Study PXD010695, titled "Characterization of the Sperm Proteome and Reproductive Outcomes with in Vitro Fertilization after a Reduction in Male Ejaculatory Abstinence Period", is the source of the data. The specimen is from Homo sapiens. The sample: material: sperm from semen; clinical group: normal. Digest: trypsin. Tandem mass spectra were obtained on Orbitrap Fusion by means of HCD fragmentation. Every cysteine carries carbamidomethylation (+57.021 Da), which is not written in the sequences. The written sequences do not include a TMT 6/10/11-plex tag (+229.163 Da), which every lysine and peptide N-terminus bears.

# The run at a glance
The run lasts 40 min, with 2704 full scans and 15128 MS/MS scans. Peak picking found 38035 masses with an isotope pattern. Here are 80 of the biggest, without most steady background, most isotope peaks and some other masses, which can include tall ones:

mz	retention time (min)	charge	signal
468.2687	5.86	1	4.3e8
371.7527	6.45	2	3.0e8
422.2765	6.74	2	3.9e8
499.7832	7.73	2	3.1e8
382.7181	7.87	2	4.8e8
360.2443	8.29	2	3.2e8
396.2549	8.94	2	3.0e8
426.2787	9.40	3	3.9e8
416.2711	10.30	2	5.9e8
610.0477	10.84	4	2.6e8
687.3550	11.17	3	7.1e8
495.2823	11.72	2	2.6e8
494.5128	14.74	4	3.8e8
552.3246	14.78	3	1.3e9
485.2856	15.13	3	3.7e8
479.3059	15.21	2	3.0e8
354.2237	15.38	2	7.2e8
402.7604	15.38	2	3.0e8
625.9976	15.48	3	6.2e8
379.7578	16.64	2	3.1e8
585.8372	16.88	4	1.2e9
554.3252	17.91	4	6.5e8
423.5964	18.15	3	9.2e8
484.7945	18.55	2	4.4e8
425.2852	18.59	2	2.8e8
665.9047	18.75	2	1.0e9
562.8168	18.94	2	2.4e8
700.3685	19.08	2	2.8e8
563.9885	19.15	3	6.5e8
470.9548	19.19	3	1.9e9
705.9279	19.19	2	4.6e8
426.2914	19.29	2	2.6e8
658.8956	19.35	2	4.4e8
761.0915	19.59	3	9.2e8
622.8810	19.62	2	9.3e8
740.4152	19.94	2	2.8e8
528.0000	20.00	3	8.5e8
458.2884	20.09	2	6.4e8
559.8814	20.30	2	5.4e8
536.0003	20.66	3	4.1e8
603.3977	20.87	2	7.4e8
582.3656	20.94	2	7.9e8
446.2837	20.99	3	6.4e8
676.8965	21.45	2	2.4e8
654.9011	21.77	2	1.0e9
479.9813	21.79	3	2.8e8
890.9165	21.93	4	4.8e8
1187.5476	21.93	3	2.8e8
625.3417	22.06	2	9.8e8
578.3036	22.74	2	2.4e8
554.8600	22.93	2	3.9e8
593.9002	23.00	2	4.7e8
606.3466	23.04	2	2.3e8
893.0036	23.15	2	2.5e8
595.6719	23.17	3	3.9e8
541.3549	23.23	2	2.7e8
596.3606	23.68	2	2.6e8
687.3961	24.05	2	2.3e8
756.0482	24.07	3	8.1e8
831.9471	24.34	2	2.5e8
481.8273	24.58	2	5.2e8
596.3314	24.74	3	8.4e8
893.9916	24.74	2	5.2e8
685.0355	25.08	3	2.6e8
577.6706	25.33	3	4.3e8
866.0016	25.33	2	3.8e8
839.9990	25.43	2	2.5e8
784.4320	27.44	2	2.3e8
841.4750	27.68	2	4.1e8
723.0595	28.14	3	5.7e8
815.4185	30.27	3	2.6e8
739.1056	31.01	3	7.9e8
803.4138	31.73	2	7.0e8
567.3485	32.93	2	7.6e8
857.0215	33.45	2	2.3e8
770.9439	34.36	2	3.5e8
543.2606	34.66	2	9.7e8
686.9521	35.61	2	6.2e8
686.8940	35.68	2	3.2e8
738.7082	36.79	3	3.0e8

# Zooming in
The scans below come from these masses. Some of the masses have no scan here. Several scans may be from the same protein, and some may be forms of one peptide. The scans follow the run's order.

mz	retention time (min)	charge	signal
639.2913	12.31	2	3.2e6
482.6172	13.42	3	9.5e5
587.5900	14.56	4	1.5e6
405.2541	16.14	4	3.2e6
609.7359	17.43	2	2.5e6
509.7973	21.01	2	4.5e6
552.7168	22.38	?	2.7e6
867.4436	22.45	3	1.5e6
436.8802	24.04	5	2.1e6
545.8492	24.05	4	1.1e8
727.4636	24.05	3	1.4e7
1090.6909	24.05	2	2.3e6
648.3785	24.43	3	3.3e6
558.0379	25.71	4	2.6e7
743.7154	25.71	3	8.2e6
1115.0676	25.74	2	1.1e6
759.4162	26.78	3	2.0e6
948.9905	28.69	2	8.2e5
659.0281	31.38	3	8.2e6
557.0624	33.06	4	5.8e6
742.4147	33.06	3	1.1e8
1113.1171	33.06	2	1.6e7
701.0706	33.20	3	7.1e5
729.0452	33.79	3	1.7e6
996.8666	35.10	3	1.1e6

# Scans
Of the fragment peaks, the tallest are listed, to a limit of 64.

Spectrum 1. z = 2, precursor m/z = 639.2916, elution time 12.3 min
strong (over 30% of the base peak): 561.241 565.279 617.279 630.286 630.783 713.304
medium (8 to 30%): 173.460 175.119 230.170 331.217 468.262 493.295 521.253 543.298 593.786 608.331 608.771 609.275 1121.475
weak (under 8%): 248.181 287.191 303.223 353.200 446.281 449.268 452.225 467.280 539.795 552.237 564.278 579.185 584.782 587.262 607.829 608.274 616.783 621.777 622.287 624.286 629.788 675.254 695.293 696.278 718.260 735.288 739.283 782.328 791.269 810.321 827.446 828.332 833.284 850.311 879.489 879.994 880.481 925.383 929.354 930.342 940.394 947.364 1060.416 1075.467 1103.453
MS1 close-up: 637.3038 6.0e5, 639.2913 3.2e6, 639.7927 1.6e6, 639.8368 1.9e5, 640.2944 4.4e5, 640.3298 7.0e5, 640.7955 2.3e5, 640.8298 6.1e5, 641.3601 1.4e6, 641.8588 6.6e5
Possible identities: not identified

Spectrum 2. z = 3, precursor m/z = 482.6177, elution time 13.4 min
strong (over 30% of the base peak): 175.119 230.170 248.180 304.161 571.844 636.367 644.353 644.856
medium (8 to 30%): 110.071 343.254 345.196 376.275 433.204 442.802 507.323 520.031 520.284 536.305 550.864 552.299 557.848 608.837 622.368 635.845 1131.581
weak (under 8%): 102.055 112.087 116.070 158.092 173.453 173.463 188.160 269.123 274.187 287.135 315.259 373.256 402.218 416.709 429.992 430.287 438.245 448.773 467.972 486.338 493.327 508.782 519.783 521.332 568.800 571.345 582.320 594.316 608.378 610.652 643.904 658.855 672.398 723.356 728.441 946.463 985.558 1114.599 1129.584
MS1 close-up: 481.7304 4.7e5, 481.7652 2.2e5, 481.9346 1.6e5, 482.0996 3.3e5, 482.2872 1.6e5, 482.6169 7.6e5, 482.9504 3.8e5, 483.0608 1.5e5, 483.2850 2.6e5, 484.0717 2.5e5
Possible identities: {"ISPKEEER": "very strong"}
Assignments: 102.055 [imm. E]; 112.087 [imm. R-NH3]; 158.092 [y1-NH3]; 175.119 [y1]; 230.170 [cleaved tag]; 287.135 [y2-NH3]; 304.161 [y2]; 315.259 [a1]; 343.254 [b1]; 430.287 [b2]; 433.204 [y3]; 442.802 [b4²⁺]; 507.323 [b5²⁺]; 508.782 [y6²⁺]; 552.299 [y7²⁺]; 571.844 [b6²⁺]; 636.367 [b7²⁺]

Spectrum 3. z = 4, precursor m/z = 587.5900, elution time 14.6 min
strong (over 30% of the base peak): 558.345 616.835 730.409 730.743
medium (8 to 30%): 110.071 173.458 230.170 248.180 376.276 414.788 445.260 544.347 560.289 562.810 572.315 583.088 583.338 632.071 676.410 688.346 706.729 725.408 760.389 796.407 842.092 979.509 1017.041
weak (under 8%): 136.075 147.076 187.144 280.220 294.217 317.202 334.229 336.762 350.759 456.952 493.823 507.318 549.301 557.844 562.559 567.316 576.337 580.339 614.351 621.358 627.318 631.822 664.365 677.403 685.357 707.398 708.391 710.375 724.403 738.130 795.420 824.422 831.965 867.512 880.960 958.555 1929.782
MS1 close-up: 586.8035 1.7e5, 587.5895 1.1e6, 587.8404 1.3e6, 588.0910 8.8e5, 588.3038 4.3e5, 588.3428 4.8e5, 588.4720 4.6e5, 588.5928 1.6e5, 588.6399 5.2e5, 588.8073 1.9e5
Possible identities: {"KLQGTEPRPSSSNMK": "very strong"}
Assignments: 230.170 [cleaved tag]; 294.217 [b1²⁺]; 350.759 [b2²⁺]; 376.276 [y1]; 414.788 [b3²⁺]; 456.952 [b8³⁺]; 493.823 [b5²⁺]; 507.318 [y2]; 558.345 [b6²⁺]; 576.337 [b12³⁺]; 583.088 [precursor-H2O⁴⁺]; 583.338 [precursor-NH3⁴⁺]; 614.351 [b13³⁺]; 616.835 [y9²⁺]; 621.358 [y3]; 676.410 [b8-NH3²⁺]; 708.391 [y4]; 760.389 [y12²⁺]; 795.420 [y5]; 824.422 [y13²⁺]; 880.960 [y14²⁺]; 979.509 [y7]

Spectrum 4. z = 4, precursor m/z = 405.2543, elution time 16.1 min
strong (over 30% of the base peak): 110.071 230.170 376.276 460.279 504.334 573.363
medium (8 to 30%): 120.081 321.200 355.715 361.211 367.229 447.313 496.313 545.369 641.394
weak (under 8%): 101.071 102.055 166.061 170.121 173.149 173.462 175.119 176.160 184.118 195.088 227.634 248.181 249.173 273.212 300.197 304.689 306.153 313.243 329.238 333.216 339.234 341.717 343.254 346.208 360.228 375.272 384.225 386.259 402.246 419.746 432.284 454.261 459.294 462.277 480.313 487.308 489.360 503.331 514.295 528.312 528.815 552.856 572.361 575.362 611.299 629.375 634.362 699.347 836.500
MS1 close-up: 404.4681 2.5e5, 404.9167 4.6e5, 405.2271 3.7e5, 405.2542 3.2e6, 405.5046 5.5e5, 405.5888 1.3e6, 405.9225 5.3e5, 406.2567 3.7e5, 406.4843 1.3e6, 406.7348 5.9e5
Possible identities: {"HFLKEEK": "very strong"}
Assignments: 102.055 [imm. E]; 110.071 [imm. H]; 120.081 [imm. F]; 184.118 [b1²⁺]; 230.170 [cleaved tag]; 339.234 [a1]; 367.229 [b1]; 376.276 [y1]; 487.308 [y2-H2O]; 496.313 [y4²⁺]; 514.295 [b2]; 552.856 [y5²⁺]; 634.362 [y3]

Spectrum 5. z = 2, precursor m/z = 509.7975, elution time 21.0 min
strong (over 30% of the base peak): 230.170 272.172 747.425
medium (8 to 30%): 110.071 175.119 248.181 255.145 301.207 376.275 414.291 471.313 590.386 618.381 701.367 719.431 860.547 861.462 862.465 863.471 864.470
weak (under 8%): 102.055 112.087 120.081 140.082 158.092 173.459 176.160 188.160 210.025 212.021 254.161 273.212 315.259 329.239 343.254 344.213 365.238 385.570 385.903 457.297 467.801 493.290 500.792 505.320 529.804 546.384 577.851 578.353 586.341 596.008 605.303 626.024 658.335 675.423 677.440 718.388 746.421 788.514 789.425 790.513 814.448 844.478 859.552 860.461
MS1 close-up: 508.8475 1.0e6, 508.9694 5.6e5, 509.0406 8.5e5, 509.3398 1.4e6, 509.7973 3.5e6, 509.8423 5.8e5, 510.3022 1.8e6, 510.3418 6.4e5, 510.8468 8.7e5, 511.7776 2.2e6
Possible identities: {"ALGFEPR": "strong"}
Assignments: 102.055 [imm. E]; 112.087 [imm. R-NH3]; 120.081 [imm. F]; 158.092 [y1-NH3]; 175.119 [y1]; 230.170 [cleaved tag]; 254.161 [y2-H2O]; 255.145 [y2-NH3]; 272.172 [y2]; 273.212 [a1]; 301.207 [b1]; 414.291 [b2]; 471.313 [b3]; 500.792 [precursor-H2O²⁺]; 590.386 [a4]; 605.303 [y5]; 618.381 [b4]; 701.367 [y6-NH3]; 718.388 [y6]; 719.431 [a5]; 747.425 [b5]; 844.478 [b6]

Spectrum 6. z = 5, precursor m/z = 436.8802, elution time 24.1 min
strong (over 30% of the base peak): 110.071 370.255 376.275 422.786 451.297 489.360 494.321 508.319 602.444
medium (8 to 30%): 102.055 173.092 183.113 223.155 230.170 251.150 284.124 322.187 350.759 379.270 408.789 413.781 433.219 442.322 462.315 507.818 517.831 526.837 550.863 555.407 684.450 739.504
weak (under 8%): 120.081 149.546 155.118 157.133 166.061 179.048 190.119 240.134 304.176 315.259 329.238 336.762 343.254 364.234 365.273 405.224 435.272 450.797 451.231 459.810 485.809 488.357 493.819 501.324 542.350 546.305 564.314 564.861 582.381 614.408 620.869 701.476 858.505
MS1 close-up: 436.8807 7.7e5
Possible identities: {"LKGSGNLEAIHIIK": "very strong"}
Assignments: 102.055 [imm. E]; 110.071 [imm. H]; 223.155 [int IH-CO]; 230.170 [cleaved tag]; 251.150 [int IH]; 315.259 [a1]; 322.187 [int AIH]; 343.254 [b1]; 350.759 [b2²⁺]; 364.234 [int IHI]; 370.255 [y4²⁺]; 376.275 [y1]; 379.270 [b3²⁺]; 413.781 [b4-H2O²⁺]; 422.786 [b4²⁺]; 435.272 [int AIHI]; 451.231 [int EAIH]; 451.297 [b5²⁺]; 462.315 [y6²⁺]; 489.360 [y2]; 508.319 [b6²⁺]; 517.831 [y7-H2O²⁺]; 526.837 [y7²⁺]; 564.861 [b7²⁺]; 602.444 [y3]; 620.869 [b8-NH3²⁺]; 739.504 [y4]

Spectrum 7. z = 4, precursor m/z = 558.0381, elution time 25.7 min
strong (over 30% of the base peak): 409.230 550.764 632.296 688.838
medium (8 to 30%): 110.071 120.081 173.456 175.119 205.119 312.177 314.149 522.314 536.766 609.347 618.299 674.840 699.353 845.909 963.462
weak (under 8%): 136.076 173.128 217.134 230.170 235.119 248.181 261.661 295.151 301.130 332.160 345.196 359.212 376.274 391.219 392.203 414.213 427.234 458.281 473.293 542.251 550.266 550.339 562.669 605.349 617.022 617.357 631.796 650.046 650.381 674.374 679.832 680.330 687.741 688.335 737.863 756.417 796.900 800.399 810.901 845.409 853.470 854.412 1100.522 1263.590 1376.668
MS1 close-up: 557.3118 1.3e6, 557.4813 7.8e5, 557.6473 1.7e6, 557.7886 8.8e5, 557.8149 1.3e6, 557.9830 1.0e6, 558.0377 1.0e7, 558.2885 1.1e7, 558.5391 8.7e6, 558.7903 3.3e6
Possible identities: {"EPQDTYHYLPFSLPHR": "very strong"}
Assignments: 110.071 [imm. H]; 120.081 [imm. F]; 136.076 [imm. Y]; 175.119 [y1]; 205.119 [y3²⁺]; 230.170 [cleaved tag]; 235.119 [int PH]; 261.661 [y4²⁺]; 295.151 [y2-NH3]; 301.130 [int YH]; 312.177 [y2]; 314.149 [int PFS-H2O]; 332.160 [int PFS]; 359.212 [b1]; 391.219 [y3-H2O]; 392.203 [y3-NH3]; 409.230 [y3]; 414.213 [int HYL]; 427.234 [y7²⁺]; 522.314 [y4]; 542.251 [b7-NH3²⁺]; 550.764 [b7²⁺]; 609.347 [y5]; 632.296 [b8²⁺]; 679.832 [b9-H2O²⁺]; 680.330 [b9-NH3²⁺]; 688.838 [b9²⁺]; 699.353 [b4]; 756.417 [y6]; 800.399 [b5]; 810.901 [b11²⁺]; 845.409 [b12-H2O²⁺]; 845.909 [b12-NH3²⁺]; 853.470 [y7]; 854.412 [b12²⁺]; 963.462 [b6]; 1100.522 [b7]; 1263.590 [b8]; 1376.668 [b9]

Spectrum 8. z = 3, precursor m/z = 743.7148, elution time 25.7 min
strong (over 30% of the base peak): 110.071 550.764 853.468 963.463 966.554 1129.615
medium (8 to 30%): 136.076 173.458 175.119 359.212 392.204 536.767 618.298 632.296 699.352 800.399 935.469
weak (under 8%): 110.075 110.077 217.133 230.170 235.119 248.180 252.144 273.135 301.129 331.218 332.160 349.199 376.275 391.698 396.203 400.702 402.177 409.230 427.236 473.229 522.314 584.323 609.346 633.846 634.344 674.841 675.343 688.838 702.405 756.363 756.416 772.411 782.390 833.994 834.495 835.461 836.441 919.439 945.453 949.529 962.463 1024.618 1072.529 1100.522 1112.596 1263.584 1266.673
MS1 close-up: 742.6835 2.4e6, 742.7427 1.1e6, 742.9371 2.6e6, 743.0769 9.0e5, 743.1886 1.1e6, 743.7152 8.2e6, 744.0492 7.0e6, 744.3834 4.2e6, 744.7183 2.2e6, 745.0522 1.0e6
Same neutral mass as scan 7, at another charge and at about the same time. Recurring here: that scan's b9²⁺, y1, y3, y4, y5, y6, y7 and y7²⁺.
Possible identities: {"EPQDTYHYLPFSLPHR": "very strong"}
Assignments: 110.071 [imm. H]; 136.076 [imm. Y]; 175.119 [y1]; 230.170 [cleaved tag]; 235.119 [int PH]; 273.135 [int YH-CO]; 301.129 [int YH]; 331.218 [a1]; 332.160 [int PFS]; 359.212 [b1]; 392.204 [y3-NH3]; 402.177 [int TYH]; 409.230 [y3]; 427.236 [y7²⁺]; 522.314 [y4]; 550.764 [b7²⁺]; 584.323 [b3]; 609.346 [y5]; 632.296 [b8²⁺]; 633.846 [y10²⁺]; 634.344 [y10²⁺ isotope]; 688.838 [b9²⁺]; 699.352 [b4]; 756.416 [y6]; 782.390 [b5-H2O]; 800.399 [b5]; 835.461 [y7-H2O]; 836.441 [y7-NH3]; 853.468 [y7]; 935.469 [a6]; 945.453 [b6-H2O]; 949.529 [y8-NH3]; 963.463 [b6]; 966.554 [y8]; 1072.529 [a7]; 1100.522 [b7]; 1112.596 [y9-NH3]; 1129.615 [y9]; 1263.584 [b8]; 1266.673 [y10]

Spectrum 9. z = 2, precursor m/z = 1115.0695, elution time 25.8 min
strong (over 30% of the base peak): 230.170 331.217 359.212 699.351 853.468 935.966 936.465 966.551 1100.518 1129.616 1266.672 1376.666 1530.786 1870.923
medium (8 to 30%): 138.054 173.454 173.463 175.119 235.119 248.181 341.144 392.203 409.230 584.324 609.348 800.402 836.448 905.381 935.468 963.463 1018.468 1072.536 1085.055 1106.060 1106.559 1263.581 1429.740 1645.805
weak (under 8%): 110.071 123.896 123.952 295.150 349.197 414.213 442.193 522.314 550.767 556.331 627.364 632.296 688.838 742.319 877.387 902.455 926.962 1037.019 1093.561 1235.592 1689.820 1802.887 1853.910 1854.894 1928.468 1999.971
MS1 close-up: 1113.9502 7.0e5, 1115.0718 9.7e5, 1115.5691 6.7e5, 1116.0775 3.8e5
The same neutral mass as scan 7, in a different charge state and at about the same time. The peaks in common include that scan's b8²⁺, b9, b9²⁺, y1, y3, y4, y5 and y7.
Possible identities: {"EPQDTYHYLPFSLPHR": "very strong"}
Assignments: 110.071 [imm. H]; 175.119 [y1]; 230.170 [cleaved tag]; 235.119 [int PH]; 295.150 [y2-NH3]; 331.217 [a1]; 341.144 [int PQD]; 359.212 [b1]; 392.203 [y3-NH3]; 409.230 [y3]; 414.213 [int HYL]; 442.193 [int PQDT]; 522.314 [y4]; 556.331 [a3]; 584.324 [b3]; 609.348 [y5]; 632.296 [b8²⁺]; 688.838 [b9²⁺]; 699.351 [b4]; 742.319 [int PQDTYH]; 800.402 [b5]; 836.448 [y7-NH3]; 853.468 [y7]; 926.962 [y15-H2O²⁺]; 935.468 [a6]; 935.966 [y15²⁺]; 936.465 [y15²⁺ isotope]; 963.463 [b6]; 966.551 [y8]; 1100.518 [b7]; 1106.060 [precursor-H2O²⁺]; 1106.559 [precursor-NH3²⁺]; 1129.616 [y9]; 1235.592 [a8]; 1263.581 [b8]; 1266.672 [y10]; 1376.666 [b9]; 1429.740 [y11]; 1530.786 [y12]; 1645.805 [y13]; 1689.820 [b12-H2O]; 1802.887 [b13-H2O]; 1853.910 [y15-NH3]; 1870.923 [y15]

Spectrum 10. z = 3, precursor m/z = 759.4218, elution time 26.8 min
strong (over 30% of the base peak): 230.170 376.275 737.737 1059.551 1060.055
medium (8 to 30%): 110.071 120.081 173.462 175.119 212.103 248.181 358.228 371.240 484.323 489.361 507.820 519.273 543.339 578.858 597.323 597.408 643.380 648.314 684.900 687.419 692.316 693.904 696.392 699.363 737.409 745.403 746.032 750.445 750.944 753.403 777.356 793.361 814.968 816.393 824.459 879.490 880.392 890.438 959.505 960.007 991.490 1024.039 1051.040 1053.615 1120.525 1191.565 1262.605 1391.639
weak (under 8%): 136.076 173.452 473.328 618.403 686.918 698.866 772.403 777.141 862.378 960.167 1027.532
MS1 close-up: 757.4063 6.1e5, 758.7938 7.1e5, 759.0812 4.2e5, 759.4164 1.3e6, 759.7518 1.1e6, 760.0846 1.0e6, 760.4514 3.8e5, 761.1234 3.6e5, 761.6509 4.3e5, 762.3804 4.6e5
Possible identities: {"QGKLEAAETLEECALR": "strong"}
Assignments: 175.119 [y1]; 230.170 [cleaved tag]; 358.228 [b1]; 507.820 [b5²⁺]; 519.273 [y4]; 543.339 [b6²⁺]; 578.858 [b7²⁺]; 643.380 [b8²⁺]; 648.314 [y5]; 684.900 [b9-H2O²⁺]; 693.904 [b9²⁺]; 750.445 [b10²⁺]; 750.944 [b10²⁺ isotope]; 777.356 [y6]; 814.968 [b11²⁺]; 879.490 [b12²⁺]; 890.438 [y7]; 959.505 [b13²⁺]; 960.007 [y15²⁺]; 991.490 [y8]; 1120.525 [y9]; 1191.565 [y10]; 1262.605 [y11]; 1391.639 [y12]

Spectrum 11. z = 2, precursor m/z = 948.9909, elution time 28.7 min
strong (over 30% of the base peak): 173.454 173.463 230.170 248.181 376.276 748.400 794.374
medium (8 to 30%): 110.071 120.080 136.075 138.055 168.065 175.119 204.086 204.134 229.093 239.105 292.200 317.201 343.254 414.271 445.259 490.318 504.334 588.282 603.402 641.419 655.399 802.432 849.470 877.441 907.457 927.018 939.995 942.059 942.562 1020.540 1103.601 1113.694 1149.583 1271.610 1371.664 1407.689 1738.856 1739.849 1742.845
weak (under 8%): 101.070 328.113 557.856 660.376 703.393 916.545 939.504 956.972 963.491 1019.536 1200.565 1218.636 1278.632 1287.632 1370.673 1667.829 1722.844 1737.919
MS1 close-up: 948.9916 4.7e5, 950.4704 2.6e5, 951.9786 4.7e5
Possible identities: {"SSSTSDILEPFTVER": "very strong"}
Assignments: 120.080 [imm. F]; 175.119 [y1]; 230.170 [cleaved tag]; 317.201 [b1]; 748.400 [y6]; 794.374 [b6]; 877.441 [y7]; 907.457 [b7]; 1020.540 [b8]; 1103.601 [y9]; 1149.583 [b9]; 1218.636 [y10]

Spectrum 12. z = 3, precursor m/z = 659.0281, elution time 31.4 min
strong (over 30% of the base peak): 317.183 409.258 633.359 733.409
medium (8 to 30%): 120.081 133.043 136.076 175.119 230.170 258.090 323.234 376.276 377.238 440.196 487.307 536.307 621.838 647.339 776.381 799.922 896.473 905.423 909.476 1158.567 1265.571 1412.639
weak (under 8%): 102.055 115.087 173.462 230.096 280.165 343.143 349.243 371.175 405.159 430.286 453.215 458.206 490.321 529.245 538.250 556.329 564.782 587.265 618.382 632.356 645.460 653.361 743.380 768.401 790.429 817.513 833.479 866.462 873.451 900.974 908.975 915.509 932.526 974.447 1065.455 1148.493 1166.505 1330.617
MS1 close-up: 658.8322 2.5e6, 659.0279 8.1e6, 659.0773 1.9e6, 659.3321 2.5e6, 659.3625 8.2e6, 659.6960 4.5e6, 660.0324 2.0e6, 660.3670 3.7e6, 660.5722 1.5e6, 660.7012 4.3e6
Possible identities: {"FLQDYFDGN(deam)LKR": "very strong"}
Assignments: 120.081 [imm. F]; 136.076 [imm. Y]; 175.119 [y1]; 230.170 [cleaved tag]; 323.234 [y3²⁺]; 349.243 [a1]; 377.238 [b1]; 409.258 [y5²⁺]; 490.321 [b2]; 618.382 [b3]; 621.838 [y8²⁺]; 645.460 [y3]; 733.409 [b4]; 743.380 [y10²⁺]; 799.922 [y11²⁺]; 817.513 [y5]; 896.473 [b5]; 900.974 [b11²⁺]; 915.509 [y6-NH3]; 1158.567 [b7]; 1330.617 [b9]

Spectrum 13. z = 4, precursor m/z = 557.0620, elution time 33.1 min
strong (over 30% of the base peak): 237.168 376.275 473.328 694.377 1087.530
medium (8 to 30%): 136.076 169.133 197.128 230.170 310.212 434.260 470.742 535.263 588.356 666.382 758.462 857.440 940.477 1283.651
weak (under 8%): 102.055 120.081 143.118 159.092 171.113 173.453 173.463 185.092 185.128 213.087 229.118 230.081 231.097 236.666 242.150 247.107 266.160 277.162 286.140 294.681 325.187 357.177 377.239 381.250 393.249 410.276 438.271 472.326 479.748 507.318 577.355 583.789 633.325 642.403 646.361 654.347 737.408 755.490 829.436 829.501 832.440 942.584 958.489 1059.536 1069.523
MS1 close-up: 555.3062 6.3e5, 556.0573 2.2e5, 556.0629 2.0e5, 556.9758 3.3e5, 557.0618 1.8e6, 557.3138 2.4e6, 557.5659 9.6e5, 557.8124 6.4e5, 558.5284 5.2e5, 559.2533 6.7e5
Possible identities: {"FGPYYTEPVIAGLDPK": "very strong"}
Assignments: 102.055 [imm. E]; 120.081 [imm. F]; 136.076 [imm. Y]; 143.118 [int GL-CO]; 169.133 [int PV-CO]; 171.113 [int GL]; 185.092 [int DP-CO]; 185.128 [int IA]; 197.128 [int PV]; 213.087 [int DP]; 229.118 [int LD]; 230.170 [cleaved tag]; 231.097 [int TE]; 237.168 [y2²⁺]; 242.150 [int IAG]; 286.140 [int GLD]; 294.681 [y3²⁺]; 310.212 [int PVI]; 357.177 [int AGLD]; 376.275 [y1]; 377.239 [b1]; 381.250 [int PVIA]; 434.260 [b2]; 438.271 [int PVIAG]; 473.328 [y2]; 588.356 [y3]; 666.382 [a4]; 694.377 [b4]; 758.462 [y5]; 829.501 [y6]; 857.440 [b5]; 940.477 [b6-H2O]; 942.584 [y7]; 958.489 [b6]; 1059.536 [a7]; 1069.523 [b7-H2O]; 1087.530 [b7]; 1283.651 [b9]

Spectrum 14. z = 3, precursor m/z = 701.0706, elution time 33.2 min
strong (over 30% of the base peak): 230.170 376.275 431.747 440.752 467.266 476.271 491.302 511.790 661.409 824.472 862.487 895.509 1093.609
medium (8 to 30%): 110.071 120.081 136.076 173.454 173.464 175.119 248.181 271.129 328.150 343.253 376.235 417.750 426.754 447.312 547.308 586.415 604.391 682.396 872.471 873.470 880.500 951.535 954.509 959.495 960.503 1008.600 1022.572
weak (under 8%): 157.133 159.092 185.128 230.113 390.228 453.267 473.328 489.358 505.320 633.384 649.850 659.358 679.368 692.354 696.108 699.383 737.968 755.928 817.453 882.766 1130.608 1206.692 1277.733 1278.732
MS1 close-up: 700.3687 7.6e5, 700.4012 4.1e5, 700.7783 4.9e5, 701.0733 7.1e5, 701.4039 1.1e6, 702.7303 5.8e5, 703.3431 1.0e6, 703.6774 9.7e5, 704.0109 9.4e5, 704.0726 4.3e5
Possible identities: unknown

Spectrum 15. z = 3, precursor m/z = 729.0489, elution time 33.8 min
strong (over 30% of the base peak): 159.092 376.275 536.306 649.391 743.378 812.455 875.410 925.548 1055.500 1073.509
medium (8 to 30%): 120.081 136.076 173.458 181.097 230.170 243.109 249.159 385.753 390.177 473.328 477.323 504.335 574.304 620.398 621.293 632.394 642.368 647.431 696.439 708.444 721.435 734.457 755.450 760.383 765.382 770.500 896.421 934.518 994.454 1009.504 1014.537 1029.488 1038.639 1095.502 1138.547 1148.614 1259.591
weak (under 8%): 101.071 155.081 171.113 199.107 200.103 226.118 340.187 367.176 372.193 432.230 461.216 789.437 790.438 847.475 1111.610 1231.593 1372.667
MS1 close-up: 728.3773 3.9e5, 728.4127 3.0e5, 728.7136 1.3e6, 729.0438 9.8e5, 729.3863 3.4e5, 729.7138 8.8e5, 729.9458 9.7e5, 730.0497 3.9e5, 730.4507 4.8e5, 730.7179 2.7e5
Possible identities: {"FMQEMIELSSQQQK": "strong"}
Assignments: 101.071 [imm. Q]; 120.081 [imm. F]; 230.170 [cleaved tag]; 376.275 [y1]; 504.335 [y2]; 632.394 [y3]; 765.382 [b4]; 847.475 [y5]; 896.421 [b5]; 934.518 [y6]; 1009.504 [b6]; 1138.547 [b7]
Likely co-fragmented peptide: ESQWDPTWLYLCK/3 at m/z 728.71, with 536.306 [y2]; 574.304 [b3]; 649.391 [y3]; 760.383 [b4]; 812.455 [y4]; 875.410 [b5]; 1073.509 [b7]; 1111.610 [y6]; 1259.591 [b8]; 1372.667 [b9]

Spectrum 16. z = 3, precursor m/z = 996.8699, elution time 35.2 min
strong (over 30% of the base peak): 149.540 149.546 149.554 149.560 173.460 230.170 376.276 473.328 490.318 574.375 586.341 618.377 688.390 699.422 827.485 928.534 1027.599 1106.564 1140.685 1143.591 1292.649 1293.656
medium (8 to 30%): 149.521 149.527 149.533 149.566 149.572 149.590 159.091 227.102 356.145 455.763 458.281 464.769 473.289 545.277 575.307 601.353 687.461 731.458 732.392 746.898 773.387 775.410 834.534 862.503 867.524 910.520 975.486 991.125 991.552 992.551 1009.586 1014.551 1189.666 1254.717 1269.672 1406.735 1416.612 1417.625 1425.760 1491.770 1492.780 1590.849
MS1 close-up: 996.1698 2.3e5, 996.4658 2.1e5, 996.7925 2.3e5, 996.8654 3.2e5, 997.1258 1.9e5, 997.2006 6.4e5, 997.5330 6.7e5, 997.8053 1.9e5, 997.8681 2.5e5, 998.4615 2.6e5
Possible identities: {"EVQLQTVINNQSLWDEMLQNK": "very strong"}
Assignments: 159.091 [imm. W]; 230.170 [cleaved tag]; 376.276 [y1]; 458.281 [b2]; 473.289 [y2-NH3]; 490.318 [y2]; 545.277 [y7-NH3²⁺]; 586.341 [b3]; 601.353 [y3-NH3]; 618.377 [y3]; 699.422 [b4]; 731.458 [y4]; 746.898 [y10²⁺]; 827.485 [b5]; 862.503 [y5]; 910.520 [b6-H2O]; 928.534 [b6]; 991.552 [y6]; 1009.586 [b7-H2O]; 1027.599 [b7]; 1106.564 [y7]; 1140.685 [b8]; 1254.717 [b9]; 1292.649 [y8]; 1293.656 [y8 isotope]; 1492.780 [y10]

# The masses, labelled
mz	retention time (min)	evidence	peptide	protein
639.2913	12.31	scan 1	not assigned	-
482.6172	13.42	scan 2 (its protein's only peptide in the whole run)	ISPKEEER	PPP1R12A (rests on one peptide)
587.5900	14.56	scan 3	KLQGTEPRPSSSNMK	KLC4
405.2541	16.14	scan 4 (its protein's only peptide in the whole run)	HFLKEEK	ZNF225 (or a close relative) (rests on one peptide)
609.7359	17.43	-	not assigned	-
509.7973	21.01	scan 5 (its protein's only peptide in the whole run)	ALGFEPR	CETN1 (rests on one peptide)
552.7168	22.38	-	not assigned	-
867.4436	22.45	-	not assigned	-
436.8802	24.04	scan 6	LKGSGNLEAIHIIK	CCT2
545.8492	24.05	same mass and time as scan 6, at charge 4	LKGSGNLEAIHIIK	CCT2
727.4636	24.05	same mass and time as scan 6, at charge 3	LKGSGNLEAIHIIK	CCT2
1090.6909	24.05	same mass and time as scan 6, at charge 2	LKGSGNLEAIHIIK	CCT2
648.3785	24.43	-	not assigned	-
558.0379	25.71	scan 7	EPQDTYHYLPFSLPHR	CLU
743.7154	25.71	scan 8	EPQDTYHYLPFSLPHR	CLU
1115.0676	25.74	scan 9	EPQDTYHYLPFSLPHR	CLU
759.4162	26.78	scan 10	QGKLEAAETLEECALR	KLC4
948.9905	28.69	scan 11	SSSTSDILEPFTVER	RALGAPA1
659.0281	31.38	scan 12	FLQDYFDGN(deam)LKR	PDIA3
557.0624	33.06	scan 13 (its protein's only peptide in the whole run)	FGPYYTEPVIAGLDPK	PSMB3 (rests on one peptide)
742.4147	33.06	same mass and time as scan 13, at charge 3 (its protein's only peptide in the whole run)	FGPYYTEPVIAGLDPK	PSMB3 (rests on one peptide)
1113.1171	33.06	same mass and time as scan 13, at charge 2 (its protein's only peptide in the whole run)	FGPYYTEPVIAGLDPK	PSMB3 (rests on one peptide)
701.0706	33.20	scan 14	not assigned	-
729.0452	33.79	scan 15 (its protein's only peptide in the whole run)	FMQEMIELSSQQQK	EDEM3 (rests on one peptide)
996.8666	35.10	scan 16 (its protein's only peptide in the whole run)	EVQLQTVINNQSLWDEMLQNK	NME8 (rests on one peptide)

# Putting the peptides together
- Scans 3 and 10: 2 peptides of Kinesin light chain 4 (KLC4, Q9NSK0). These scans cover residues 477-492 and 572-586 of its 619 residues.